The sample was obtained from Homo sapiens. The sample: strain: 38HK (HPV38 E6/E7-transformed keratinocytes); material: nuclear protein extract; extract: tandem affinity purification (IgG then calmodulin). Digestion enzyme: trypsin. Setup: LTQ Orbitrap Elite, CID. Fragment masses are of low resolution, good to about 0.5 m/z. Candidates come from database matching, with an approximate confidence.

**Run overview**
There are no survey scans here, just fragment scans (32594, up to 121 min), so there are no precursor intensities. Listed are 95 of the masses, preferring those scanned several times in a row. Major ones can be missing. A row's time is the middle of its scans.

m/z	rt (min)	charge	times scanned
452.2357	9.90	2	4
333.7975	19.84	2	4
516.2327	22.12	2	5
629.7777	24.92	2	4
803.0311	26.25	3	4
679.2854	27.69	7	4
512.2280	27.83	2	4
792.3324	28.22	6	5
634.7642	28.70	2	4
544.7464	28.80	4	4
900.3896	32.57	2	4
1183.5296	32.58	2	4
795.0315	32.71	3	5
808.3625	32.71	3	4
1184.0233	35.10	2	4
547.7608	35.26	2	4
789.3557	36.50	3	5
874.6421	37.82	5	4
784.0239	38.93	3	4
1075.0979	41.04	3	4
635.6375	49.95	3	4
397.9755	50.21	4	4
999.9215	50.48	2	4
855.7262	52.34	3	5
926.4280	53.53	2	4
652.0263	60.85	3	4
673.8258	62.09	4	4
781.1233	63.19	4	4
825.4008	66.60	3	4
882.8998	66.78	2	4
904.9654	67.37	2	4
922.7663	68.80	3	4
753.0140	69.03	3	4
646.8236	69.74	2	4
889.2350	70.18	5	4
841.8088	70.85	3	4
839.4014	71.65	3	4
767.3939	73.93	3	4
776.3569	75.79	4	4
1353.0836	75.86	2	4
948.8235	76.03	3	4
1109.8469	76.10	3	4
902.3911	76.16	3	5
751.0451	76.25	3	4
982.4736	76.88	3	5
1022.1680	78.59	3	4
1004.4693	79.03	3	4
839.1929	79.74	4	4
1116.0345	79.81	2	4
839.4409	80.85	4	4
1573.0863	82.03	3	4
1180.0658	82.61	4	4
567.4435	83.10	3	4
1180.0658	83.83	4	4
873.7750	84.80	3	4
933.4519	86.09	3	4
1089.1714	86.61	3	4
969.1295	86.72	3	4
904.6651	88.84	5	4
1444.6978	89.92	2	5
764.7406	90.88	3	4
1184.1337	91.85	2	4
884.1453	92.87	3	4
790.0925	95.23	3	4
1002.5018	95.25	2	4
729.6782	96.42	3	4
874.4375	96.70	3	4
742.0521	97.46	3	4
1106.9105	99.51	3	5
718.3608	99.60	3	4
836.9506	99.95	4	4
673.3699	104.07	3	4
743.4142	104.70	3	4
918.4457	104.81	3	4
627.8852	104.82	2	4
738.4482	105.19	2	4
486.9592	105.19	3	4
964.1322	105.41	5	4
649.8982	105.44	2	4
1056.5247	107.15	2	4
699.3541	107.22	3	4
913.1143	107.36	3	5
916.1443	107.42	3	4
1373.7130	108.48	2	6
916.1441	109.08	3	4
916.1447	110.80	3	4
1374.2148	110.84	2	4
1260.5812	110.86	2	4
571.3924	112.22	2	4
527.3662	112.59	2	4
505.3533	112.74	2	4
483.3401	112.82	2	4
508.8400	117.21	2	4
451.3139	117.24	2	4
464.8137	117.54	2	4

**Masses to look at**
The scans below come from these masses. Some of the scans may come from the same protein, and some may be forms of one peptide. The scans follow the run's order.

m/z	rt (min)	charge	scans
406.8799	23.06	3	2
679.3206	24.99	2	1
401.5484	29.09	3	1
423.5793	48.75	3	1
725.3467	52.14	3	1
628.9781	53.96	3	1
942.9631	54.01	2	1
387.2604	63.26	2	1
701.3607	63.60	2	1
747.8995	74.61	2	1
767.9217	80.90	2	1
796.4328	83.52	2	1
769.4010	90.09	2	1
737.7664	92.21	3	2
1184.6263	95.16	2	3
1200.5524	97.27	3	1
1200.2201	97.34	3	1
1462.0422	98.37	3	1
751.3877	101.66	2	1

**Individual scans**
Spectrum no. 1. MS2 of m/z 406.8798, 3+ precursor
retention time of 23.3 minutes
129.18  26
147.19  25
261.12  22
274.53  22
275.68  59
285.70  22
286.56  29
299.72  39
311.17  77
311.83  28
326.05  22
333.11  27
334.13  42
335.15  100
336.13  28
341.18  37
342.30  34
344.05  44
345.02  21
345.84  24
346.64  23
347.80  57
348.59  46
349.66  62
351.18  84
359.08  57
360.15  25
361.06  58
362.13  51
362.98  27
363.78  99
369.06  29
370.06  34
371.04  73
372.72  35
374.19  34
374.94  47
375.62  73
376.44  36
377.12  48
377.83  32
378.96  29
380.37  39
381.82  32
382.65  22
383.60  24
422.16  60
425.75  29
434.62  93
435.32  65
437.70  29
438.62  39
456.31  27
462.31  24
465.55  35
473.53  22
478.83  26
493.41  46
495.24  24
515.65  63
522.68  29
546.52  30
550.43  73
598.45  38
Assignments: {"147.19": "y1 +K", "351.18": "y3 +GM[Oxidation]", "422.16": "y4 +A", "493.41": "y5 +A", "550.43": "y6 +G", "275.68": "y6++", "311.17": "y7++ +A", "456.31": "b4", "598.45": "b6 +AA", "299.72": "b6++", "363.78": "b8++ +AG", "129.18": "y1-H2O"}
Possible peptides: {"LRGEAAAGAAGM[Oxidation]K": 0.99}
Source protein: Kinesin light chain 3 (KLC3, Q6P597)

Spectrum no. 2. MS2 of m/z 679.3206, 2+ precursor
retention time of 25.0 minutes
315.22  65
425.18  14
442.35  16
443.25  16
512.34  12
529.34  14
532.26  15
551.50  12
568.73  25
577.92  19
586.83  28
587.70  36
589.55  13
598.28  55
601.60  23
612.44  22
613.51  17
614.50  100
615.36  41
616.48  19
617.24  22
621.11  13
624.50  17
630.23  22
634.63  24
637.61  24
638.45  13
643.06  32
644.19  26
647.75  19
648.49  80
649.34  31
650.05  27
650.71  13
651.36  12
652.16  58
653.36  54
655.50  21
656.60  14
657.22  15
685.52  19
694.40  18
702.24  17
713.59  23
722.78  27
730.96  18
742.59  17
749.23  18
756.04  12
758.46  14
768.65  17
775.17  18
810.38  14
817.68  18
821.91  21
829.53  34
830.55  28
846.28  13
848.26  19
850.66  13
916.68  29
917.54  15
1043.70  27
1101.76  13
Assignments: {"315.22": "y3 +PAK", "598.28": "y6 +PDA", "685.52": "y7 +S", "829.53": "y9 +GS", "916.68": "y10 +S", "1101.76": "y12 +NA", "551.50": "y12++", "442.35": "b5", "529.34": "b6 +S", "1043.70": "b12", "425.18": "b5-NH3", "512.34": "b6-NH3", "917.54": "y10 iso1"}
Possible peptides: {"[Carbamidomethyl]-GAANASGSSPDAPAK": 0.35}
Source protein: Triple functional domain protein (TRIO, O75962), if the peptide is right

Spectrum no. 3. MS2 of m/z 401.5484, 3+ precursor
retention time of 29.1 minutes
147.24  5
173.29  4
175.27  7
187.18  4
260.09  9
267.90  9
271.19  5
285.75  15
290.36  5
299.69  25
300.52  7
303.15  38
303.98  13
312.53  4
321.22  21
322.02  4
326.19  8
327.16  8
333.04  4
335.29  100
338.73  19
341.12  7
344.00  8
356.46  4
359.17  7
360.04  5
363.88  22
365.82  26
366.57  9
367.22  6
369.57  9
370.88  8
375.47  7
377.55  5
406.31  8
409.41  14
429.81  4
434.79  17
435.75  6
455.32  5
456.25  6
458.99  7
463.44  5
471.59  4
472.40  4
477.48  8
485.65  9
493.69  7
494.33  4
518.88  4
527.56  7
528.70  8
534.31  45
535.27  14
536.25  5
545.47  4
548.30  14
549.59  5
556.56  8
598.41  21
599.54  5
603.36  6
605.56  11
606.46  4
Relative to scan 1, this peptide measures about 15.99 Da lighter. The peaks in common include scan 1's b6, b6++, b8++ and y1. Moved by the same mass, divided by the ion's charge: scan 1's y3 to 335.29, y4 to 406.31, y5 to 477.48, y6 to 534.31, y6++ to 267.90.
Assignments: {"147.24": "y1 +K", "335.29": "y3 +GM", "406.31": "y4 +A", "477.48": "y5 +A", "534.31": "y6 +G", "267.90": "y6++", "605.56": "y7 +A", "303.15": "y7++", "338.73": "y8++ +A", "598.41": "b6", "299.69": "b6++", "363.88": "b8++ +AG", "434.79": "b10++ +AA", "535.27": "y6 iso1", "599.54": "b6 iso1", "606.46": "y7 iso1"}
Possible peptides: {"LRGEAAAGAAGMK": 0.99}
Source protein: Kinesin light chain 3 (KLC3, Q6P597)

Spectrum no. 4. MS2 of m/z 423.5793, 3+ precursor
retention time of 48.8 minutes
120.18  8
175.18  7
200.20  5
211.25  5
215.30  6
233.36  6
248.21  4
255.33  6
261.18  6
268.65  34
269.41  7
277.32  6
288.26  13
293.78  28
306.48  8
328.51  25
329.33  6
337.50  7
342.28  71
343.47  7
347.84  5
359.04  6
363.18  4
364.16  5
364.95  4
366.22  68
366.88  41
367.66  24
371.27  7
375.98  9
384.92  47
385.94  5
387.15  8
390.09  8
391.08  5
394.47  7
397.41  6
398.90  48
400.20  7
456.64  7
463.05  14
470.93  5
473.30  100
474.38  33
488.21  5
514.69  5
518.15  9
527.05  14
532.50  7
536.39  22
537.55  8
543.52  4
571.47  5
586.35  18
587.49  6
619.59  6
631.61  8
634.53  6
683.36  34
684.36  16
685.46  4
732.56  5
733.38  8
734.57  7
Assignments: {"175.18": "y1 +R", "288.26": "y2 +L", "473.30": "y4 +GQ", "586.35": "y5 +L", "293.78": "y5++", "733.38": "y6 +F", "536.39": "b4", "268.65": "b4++", "683.36": "b5 +F", "342.28": "b5++", "398.90": "b6++ +L", "518.15": "b4-H2O", "120.18": "F immonium", "474.38": "y4 iso1", "537.55": "b4 iso1", "587.49": "y5 iso1", "684.36": "b5 iso1"}
Possible peptides: {"RHLEFLGQLR": 0.99}
Source protein: Kinesin light chain 3 (KLC3, Q6P597)

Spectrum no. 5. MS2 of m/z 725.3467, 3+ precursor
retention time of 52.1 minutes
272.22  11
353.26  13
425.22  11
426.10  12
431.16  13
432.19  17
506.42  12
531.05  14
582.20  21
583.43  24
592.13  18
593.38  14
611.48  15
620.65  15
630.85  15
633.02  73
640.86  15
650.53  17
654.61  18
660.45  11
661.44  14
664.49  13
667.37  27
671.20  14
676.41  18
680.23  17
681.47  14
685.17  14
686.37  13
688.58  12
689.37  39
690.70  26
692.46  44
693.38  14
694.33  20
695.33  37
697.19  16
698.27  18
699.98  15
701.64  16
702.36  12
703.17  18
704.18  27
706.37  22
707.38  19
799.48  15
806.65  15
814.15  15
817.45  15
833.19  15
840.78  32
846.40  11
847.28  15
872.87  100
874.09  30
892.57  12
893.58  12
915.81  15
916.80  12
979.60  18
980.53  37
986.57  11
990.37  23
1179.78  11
Assignments: no assignments
Possible peptides: no confident match

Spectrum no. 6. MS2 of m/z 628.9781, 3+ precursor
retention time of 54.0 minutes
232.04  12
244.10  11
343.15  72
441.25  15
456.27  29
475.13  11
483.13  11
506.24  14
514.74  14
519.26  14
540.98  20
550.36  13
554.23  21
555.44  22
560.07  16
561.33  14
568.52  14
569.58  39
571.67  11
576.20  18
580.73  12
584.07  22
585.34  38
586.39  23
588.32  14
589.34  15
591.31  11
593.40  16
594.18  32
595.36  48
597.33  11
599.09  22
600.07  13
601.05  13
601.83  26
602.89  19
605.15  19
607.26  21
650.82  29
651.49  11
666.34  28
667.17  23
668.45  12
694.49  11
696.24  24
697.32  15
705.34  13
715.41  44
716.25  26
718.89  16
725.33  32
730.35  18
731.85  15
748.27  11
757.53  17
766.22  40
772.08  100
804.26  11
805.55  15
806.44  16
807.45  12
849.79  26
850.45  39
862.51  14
Assignments: {"343.15": "y3 +PAR", "456.27": "y4 +I", "585.34": "y5 +E", "862.51": "y8 +GGY", "595.36": "y11++ +AQQ", "666.34": "y13++ +AA", "766.22": "y16++ +AGA", "483.13": "b6", "554.23": "b7 +A", "696.24": "b9 +AA", "540.98": "b13++", "569.58": "b14++ +G", "650.82": "b15++ +Y", "715.41": "b16++ +E", "772.08": "b17++ +I", "607.26": "b8-H2O", "730.35": "y15++ or y6-H2O"}
Possible peptides: {"GPEAAGAAAAQQGGYEIPAR": 0.99}
Source protein: Kinesin light chain 3 (KLC3, Q6P597)

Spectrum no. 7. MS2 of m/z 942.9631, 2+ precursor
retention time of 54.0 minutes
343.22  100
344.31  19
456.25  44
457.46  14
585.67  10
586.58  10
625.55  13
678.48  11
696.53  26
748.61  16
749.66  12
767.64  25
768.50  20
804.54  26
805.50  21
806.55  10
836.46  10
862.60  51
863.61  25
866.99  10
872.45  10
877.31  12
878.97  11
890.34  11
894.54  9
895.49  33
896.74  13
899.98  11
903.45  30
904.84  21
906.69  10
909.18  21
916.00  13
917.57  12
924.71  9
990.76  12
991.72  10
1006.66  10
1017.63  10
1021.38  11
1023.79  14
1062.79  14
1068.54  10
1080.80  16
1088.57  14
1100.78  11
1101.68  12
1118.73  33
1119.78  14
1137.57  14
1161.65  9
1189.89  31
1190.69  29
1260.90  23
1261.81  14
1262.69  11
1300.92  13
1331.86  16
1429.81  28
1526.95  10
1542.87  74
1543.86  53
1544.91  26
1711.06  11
The same neutral mass as scan 6, at another charge and at about the same time. The peaks in common include scan 6's b9, y3, y4, y5 and y8.
Assignments: {"343.22": "y3 +PAR", "456.25": "y4 +I", "585.67": "y5 +E", "748.61": "y6 +Y", "862.60": "y8 +GG", "990.76": "y9 +Q", "1118.73": "y10 +Q", "1189.89": "y11 +A", "1260.90": "y12 +A", "1331.86": "y13 +A", "625.55": "b8", "696.53": "b9 +A", "767.64": "b10 +A", "895.49": "b11 +Q", "1023.79": "b12 +Q", "1080.80": "b13 +G", "1137.57": "b14 +G", "1300.92": "b15 +Y", "1429.81": "b16 +E", "1542.87": "b17 +I", "1711.06": "b19 +PA", "1100.78": "y10-H2O", "1101.68": "y10-NH3", "678.48": "b9-H2O", "1006.66": "b12-NH3", "1062.79": "b13-H2O", "863.61": "y8 iso1", "1190.69": "y11 iso1", "1261.81": "y12 iso1", "1543.86": "b17 iso1"}
Possible peptides: {"GPEAAGAAAAQQGGYEIPAR": 0.99}
Source protein: Kinesin light chain 3 (KLC3, Q6P597)

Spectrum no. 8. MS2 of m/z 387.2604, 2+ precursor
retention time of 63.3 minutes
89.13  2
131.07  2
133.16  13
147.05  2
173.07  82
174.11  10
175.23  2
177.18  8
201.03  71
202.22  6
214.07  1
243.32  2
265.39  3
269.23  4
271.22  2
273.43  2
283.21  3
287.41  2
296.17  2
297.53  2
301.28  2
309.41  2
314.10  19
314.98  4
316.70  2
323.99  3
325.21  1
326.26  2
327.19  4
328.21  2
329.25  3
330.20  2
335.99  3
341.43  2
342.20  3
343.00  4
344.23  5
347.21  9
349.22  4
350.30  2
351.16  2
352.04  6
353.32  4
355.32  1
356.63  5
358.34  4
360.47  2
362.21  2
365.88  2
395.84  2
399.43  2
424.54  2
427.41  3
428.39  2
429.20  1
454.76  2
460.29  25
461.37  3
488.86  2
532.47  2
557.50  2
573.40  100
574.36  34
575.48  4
Assignments: no assignments
Possible peptides: no peptide assigned

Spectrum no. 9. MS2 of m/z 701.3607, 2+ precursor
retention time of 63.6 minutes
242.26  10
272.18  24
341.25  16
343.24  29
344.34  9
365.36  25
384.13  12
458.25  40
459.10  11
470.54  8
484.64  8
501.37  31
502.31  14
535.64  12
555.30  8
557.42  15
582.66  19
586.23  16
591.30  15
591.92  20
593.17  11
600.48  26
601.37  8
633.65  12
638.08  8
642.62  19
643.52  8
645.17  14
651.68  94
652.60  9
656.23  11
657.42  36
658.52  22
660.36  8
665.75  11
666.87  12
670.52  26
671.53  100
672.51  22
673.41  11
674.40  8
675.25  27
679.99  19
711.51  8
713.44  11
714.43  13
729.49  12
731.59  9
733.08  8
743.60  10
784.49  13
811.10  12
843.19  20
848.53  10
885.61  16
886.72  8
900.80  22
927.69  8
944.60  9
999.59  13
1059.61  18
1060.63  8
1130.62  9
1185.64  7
Assignments: {"343.24": "y3 +APR", "458.25": "y4 +D", "557.42": "y5 +V", "671.53": "y6 +N", "784.49": "y7 +L", "885.61": "y8 +T", "999.59": "y9 +N", "731.59": "b7", "944.60": "b9 +NV", "1059.61": "b10 +D", "1130.62": "b11 +A", "713.44": "b7-H2O", "714.43": "b7-NH3", "927.69": "b9-NH3", "272.18": "y2 or b3-H2O", "600.48": "y11++ or b6-H2O", "459.10": "y4 iso1", "672.51": "y6 iso1", "886.72": "y8 iso1", "1060.63": "b10 iso1"}
Possible peptides: {"AMSLNTLNVDAPR": 0.99}
Source protein: Kinesin light chain 3 (KLC3, Q6P597)

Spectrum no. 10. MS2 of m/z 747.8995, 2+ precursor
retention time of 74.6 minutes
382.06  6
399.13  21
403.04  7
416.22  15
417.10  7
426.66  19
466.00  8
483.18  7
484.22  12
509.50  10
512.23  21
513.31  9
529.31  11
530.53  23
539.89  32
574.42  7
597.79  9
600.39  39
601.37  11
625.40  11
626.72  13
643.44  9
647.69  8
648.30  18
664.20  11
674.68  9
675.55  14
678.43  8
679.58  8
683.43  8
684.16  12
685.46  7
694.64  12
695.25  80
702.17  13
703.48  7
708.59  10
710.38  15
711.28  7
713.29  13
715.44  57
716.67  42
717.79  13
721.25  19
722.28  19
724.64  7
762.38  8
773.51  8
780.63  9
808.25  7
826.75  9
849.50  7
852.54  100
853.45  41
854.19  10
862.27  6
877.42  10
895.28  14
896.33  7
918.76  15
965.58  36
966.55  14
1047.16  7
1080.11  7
Assignments: {"416.22": "y3 +QIR", "529.31": "y4 +L", "600.39": "y5 +A", "715.44": "y6 +D", "852.54": "y7 +H", "965.58": "y8 +L", "539.89": "y9++ +L", "683.43": "y12++ +ATD", "643.44": "b6", "895.28": "b8 +HD", "399.13": "b4-H2O", "512.23": "b5-H2O", "625.40": "b6-H2O", "762.38": "b7-H2O", "877.42": "b8-H2O", "513.31": "b5-H2O iso1", "601.37": "y5 iso1", "853.45": "y7 iso1", "896.33": "b8 iso1"}
Possible peptides: {"EATDLLHDALQIR": 0.99}
Source protein: Kinesin light chain 3 (KLC3, Q6P597)

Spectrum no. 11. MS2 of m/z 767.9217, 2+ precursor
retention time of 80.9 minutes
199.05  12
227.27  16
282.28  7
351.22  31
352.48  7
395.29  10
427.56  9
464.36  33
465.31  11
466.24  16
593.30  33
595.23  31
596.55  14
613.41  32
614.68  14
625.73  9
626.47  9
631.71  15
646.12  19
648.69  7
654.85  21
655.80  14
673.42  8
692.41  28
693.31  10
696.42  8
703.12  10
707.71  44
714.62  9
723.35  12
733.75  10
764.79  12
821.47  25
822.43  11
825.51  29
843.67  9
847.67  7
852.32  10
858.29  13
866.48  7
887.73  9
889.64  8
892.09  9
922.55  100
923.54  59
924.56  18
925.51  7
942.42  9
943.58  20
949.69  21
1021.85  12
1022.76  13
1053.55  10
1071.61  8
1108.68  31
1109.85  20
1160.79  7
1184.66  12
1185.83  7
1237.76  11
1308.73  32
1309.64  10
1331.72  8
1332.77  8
Assignments: {"351.22": "y3 +FGK", "464.36": "y4 +I", "593.30": "y5 +E", "692.41": "y6 +V", "821.47": "y7 +E", "922.55": "y8 +T", "1108.68": "y10 +SV", "1237.76": "y11 +E", "1308.73": "y12 +A", "654.85": "y12++", "227.27": "b2 +LL", "613.41": "b6", "942.42": "b9 +TEV", "1071.61": "b10 +E", "1184.66": "b11 +I", "1331.72": "b12 +F", "696.42": "b7-H2O", "825.51": "b8-H2O", "1053.55": "b10-H2O", "465.31": "y4 iso1", "693.31": "y6 iso1", "822.43": "y7 iso1", "923.54": "y8 iso1", "1109.85": "y10 iso1", "1185.83": "b11 iso1", "1309.64": "y12 iso1", "1332.77": "b12 iso1"}
Possible peptides: {"LLAESVTEVEIFGK": 0.99}
Source protein: Cytoplasmic dynein 1 heavy chain 1 (DYNC1H1, Q14204)

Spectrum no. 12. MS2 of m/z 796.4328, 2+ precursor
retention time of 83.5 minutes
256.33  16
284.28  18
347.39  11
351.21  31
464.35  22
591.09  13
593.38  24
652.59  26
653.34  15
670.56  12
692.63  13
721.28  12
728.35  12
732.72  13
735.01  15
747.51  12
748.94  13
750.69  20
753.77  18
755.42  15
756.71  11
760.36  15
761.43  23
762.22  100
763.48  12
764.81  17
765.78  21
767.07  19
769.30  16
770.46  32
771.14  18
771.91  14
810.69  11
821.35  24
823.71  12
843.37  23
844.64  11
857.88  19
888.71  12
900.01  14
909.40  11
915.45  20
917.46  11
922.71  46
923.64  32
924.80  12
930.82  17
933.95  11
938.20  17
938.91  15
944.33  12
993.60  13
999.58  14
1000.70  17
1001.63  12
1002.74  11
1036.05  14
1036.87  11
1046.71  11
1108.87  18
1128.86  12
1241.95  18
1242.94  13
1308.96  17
Compared with scan 11, this peptide measures about 57.02 Da heavier. Recurring here: that scan's y3, y4, y5, y6, y7 and y8. Shifted by that mass: that scan's b2 to 284.28, b6 to 670.56, b9 to 999.58.
Assignments: {"351.21": "y3 +FGK", "464.35": "y4 +I", "593.38": "y5 +E", "692.63": "y6 +V", "821.35": "y7 +E", "922.71": "y8 +T", "284.28": "b2 +[Carbamidomethyl]-LL", "670.56": "b6", "999.58": "b9 +TEV", "256.33": "a2", "923.64": "y8 iso1"}
Possible peptides: {"[Carbamidomethyl]-LLAESVTEVEIFGK": 0.70}
Source protein: Cytoplasmic dynein 1 heavy chain 1 (DYNC1H1, Q14204), if the peptide is right

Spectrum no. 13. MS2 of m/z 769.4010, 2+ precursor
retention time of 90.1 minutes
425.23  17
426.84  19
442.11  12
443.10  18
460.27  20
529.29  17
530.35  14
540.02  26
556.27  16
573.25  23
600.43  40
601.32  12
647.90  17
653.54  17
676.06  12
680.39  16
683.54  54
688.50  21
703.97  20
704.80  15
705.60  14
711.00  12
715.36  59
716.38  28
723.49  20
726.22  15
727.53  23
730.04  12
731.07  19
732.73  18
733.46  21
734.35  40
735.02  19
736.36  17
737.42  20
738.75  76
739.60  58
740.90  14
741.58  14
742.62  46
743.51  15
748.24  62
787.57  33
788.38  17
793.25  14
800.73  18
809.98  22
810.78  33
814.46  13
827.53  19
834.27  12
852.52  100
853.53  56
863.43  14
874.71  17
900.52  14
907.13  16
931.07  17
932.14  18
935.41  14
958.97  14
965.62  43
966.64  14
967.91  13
Against scan 10, the neutral mass is about 43.00 Da heavier. Recurring here: that scan's y4, y5, y6, y7, y8, y9++ and y12++.
Assignments: {"529.29": "y4", "600.43": "y5 +A", "715.36": "y6 +D", "852.52": "y7 +H", "965.62": "y8 +L", "540.02": "y9++ +L", "647.90": "y11++ +TD", "683.54": "y12++ +A", "460.27": "b4", "573.25": "b5 +L", "442.11": "b4-H2O", "601.32": "y5 iso1", "716.38": "y6 iso1", "853.53": "y7 iso1", "966.64": "y8 iso1"}
Possible peptides: {"[Carbamyl]-EATDLLHDALQIR": 0.80}
Source protein: Kinesin light chain 3 (KLC3, Q6P597), if the peptide is right

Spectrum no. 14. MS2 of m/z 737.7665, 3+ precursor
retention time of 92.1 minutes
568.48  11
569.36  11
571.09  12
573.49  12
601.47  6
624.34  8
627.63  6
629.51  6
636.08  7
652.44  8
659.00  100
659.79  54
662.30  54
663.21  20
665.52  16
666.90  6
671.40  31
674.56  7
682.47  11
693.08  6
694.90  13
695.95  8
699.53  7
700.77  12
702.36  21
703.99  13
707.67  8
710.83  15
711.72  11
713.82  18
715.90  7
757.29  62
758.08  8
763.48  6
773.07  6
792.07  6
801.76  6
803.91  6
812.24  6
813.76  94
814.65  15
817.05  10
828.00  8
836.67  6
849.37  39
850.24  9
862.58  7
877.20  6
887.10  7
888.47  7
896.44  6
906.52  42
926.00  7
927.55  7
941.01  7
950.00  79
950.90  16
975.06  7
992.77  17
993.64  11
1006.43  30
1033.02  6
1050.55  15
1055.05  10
Assignments: {"713.82": "y12++", "757.29": "y13++ +S", "813.76": "y14++ +I", "849.37": "y15++ +A", "906.52": "y16++ +N", "950.00": "y17++ +S", "1006.43": "y18++ +L", "699.53": "b7", "682.47": "b7-NH3"}
Possible peptides: {"LSLSNAISTALPLTQLRWVK": 0.99}
Source protein: Cytoplasmic dynein 1 heavy chain 1 (DYNC1H1, Q14204)

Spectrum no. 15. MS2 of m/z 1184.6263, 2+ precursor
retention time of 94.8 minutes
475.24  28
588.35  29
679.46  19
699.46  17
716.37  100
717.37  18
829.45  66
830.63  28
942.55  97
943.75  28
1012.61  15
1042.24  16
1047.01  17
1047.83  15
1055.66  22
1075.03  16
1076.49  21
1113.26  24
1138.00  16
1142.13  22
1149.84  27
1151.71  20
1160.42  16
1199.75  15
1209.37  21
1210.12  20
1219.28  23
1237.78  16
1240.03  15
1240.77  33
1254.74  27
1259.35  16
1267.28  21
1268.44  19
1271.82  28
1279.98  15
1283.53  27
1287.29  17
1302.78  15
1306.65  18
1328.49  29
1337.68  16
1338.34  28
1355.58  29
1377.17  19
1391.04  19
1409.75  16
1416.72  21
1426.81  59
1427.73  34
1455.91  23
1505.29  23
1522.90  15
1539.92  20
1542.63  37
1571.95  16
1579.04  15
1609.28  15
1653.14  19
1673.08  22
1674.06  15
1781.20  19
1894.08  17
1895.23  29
Assignments: {"1426.81": "y12", "1539.92": "y13 +I", "829.45": "b7", "588.35": "y5-NH3", "942.55": "b8 or y8", "1409.75": "b12-NH3 or y12-NH3", "830.63": "b7 iso1", "1427.73": "y12 iso1"}
Possible peptides: {"IEKLESEIQRLSEAHESLTR": 0.55, "NQILNLTTDNANILLQIDNAR picked at isotope +1": 0.05}
More than one peptide fits the precursor and some of the fragments.
Source protein: Angiomotin-like protein 2 (AMOTL2, Q9Y2J4), if the peptide is right

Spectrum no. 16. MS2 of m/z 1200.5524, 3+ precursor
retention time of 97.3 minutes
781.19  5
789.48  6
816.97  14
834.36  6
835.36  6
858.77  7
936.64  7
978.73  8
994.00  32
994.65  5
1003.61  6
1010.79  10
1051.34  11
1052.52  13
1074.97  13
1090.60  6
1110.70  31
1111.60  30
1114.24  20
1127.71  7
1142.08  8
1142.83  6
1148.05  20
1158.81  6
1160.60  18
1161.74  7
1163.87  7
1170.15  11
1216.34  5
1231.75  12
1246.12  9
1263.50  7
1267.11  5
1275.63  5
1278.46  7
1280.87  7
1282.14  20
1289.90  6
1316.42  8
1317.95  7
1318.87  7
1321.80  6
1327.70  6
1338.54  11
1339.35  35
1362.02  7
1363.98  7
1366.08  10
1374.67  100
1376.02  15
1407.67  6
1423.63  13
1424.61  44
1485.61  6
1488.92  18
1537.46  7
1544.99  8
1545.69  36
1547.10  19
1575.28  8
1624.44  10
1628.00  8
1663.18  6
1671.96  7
Assignments: {"1052.52": "y9", "1010.79": "y18++", "1110.70": "y20++ +AE", "1160.60": "y21++ +V", "1339.35": "y24++ +DEL", "1374.67": "y25++ +A", "1424.61": "y26++ +V", "1545.69": "y28++ +NE", "1114.24": "y30+++ +SY", "1148.05": "y31+++ +T", "1663.18": "b31++", "834.36": "b8-H2O", "835.36": "b8-NH3", "1263.50": "b12-NH3", "1488.92": "y27++ or b28++"}
Possible peptides: {"GTTSYNEVADELVAEFSAADNHILPN[Deamidated]ESAYDQK": 0.60, "GTTSYNEVADELVAEFSAADNHILPNESAYDQ[Deamidated]K": 0.15}
The fragments leave the site open.
Source protein: Transcription factor Dp-1 (TFDP1, Q14186), if the peptide is right

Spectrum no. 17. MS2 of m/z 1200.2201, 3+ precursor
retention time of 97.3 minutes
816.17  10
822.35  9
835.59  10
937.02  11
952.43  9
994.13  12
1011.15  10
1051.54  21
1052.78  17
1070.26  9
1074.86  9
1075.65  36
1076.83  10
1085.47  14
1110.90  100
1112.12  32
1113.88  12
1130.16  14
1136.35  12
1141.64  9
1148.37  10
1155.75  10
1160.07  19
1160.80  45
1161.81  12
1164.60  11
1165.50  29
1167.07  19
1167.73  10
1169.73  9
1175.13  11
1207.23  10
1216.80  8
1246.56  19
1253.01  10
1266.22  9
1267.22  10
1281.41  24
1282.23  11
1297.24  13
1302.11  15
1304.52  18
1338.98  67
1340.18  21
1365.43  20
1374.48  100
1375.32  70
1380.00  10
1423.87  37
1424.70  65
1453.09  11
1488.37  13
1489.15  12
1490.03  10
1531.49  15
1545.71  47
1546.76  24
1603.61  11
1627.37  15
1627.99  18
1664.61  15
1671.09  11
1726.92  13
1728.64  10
Assignments: {"1051.54": "y9", "1164.60": "y10 +L", "937.02": "y17++", "1074.86": "y19++ +EF", "1110.90": "y20++ +A", "1160.07": "y21++ +V", "1216.80": "y22++ +L", "1281.41": "y23++ +E", "1338.98": "y24++ +D", "1374.48": "y25++ +A", "1423.87": "y26++ +V", "1545.71": "y28++ +NE", "822.35": "y7-H2O or y14++", "1488.37": "y27++ or b28++", "1726.92": "b32++ or b16"}
Possible peptides: {"GTTSYNEVADELVAEFSAADNHILPNESAYDQK": 0.90}
Source protein: Transcription factor Dp-1 (TFDP1, Q14186)

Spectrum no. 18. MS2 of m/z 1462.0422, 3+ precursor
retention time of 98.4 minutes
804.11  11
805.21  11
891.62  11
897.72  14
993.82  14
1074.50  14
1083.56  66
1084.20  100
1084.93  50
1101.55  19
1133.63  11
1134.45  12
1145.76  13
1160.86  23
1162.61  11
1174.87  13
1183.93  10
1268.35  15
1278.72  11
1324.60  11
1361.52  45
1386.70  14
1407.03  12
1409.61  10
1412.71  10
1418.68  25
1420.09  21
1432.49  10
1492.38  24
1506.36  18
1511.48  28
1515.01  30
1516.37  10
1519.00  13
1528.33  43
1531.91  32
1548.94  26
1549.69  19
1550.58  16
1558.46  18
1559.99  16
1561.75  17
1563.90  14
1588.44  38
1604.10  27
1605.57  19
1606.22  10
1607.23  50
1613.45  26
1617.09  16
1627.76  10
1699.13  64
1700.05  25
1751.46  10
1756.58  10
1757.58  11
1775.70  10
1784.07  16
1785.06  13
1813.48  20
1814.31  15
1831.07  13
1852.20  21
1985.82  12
Assignments: {"891.62": "y8", "1160.86": "y11 +PAT", "804.11": "y15++", "1083.56": "y19++", "1361.52": "y24++", "1549.69": "y28++", "1606.22": "y29++ +L", "1699.13": "y30++ +W", "1784.07": "y32++ +GI", "1985.82": "y35++ +EQF", "1324.60": "y35+++", "1183.93": "y21++ or y32-H2O+++"}
Possible peptides: {"VQADEQFGIWLDSSSPEQ[Deamidated]TVPYLWSEETPATPIGQAIHR": 0.25, "VQADEQFGIWLDSSSPEQTVPYLWSEETPATPIGQ[Deamidated]AIHR": 0.15}
The fragments leave the site open.
Source protein: Cytoplasmic dynein 1 heavy chain 1 (DYNC1H1, Q14204), if the peptide is right

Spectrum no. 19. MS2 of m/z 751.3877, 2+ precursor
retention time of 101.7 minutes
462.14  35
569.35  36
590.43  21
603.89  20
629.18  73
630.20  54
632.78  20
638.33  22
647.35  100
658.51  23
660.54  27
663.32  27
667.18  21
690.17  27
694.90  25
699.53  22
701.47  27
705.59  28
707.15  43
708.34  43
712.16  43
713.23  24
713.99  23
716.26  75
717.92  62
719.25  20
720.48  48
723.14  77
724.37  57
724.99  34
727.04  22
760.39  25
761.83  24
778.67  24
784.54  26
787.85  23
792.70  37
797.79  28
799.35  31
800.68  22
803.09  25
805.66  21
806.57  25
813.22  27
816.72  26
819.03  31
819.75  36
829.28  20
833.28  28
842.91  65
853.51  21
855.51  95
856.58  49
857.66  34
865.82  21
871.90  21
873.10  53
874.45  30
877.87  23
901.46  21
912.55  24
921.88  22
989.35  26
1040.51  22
Assignments: no assignments
Possible peptides: not identified

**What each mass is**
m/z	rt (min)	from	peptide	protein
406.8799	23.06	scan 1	LRGEAAAGAAGM[Oxidation]K	KLC3
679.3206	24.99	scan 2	[Carbamidomethyl]-GAANASGSSPDAPAK (only a guess)	TRIO, if the peptide is right
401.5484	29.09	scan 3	LRGEAAAGAAGMK	KLC3
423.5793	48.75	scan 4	RHLEFLGQLR	KLC3
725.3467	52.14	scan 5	no label	-
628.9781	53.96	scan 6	GPEAAGAAAAQQGGYEIPAR	KLC3
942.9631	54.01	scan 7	GPEAAGAAAAQQGGYEIPAR	KLC3
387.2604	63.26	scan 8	no label	-
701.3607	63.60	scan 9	AMSLNTLNVDAPR	KLC3
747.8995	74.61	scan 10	EATDLLHDALQIR	KLC3
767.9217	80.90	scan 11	LLAESVTEVEIFGK	DYNC1H1
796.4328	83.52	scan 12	[Carbamidomethyl]-LLAESVTEVEIFGK (uncertain)	DYNC1H1, if the peptide is right
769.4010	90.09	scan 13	[Carbamyl]-EATDLLHDALQIR (uncertain)	KLC3, if the peptide is right
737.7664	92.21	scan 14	LSLSNAISTALPLTQLRWVK	DYNC1H1
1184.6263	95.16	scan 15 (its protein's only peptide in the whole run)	IEKLESEIQRLSEAHESLTR (uncertain)	AMOTL2, if the peptide is right (rests on one peptide)
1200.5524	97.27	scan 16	GTTSYNEVADELVAEFSAADNHILPN[Deamidated]ESAYDQK (uncertain)	TFDP1, if the peptide is right
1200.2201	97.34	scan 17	GTTSYNEVADELVAEFSAADNHILPNESAYDQK	TFDP1
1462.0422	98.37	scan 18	VQADEQFGIWLDSSSPEQ[Deamidated]TVPYLWSEETPATPIGQAIHR (only a guess)	DYNC1H1, if the peptide is right
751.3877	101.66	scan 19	no label	-

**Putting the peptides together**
- Scans 1, 3, 4, 6, 7, 9 and 10: 5 peptides of Kinesin light chain 3 (KLC3, Q6P597). These scans cover residues 145-154, 187-206, 267-279, 450-462 and 464-476 of its 504 residues. Scan 13 may belong here too.
- Scans 11 and 14: 2 peptides of Cytoplasmic dynein 1 heavy chain 1 (DYNC1H1, Q14204). These scans cover residues 1716-1729 and 4575-4594 of its 4646 residues. Scans 12 and 18 may belong here too.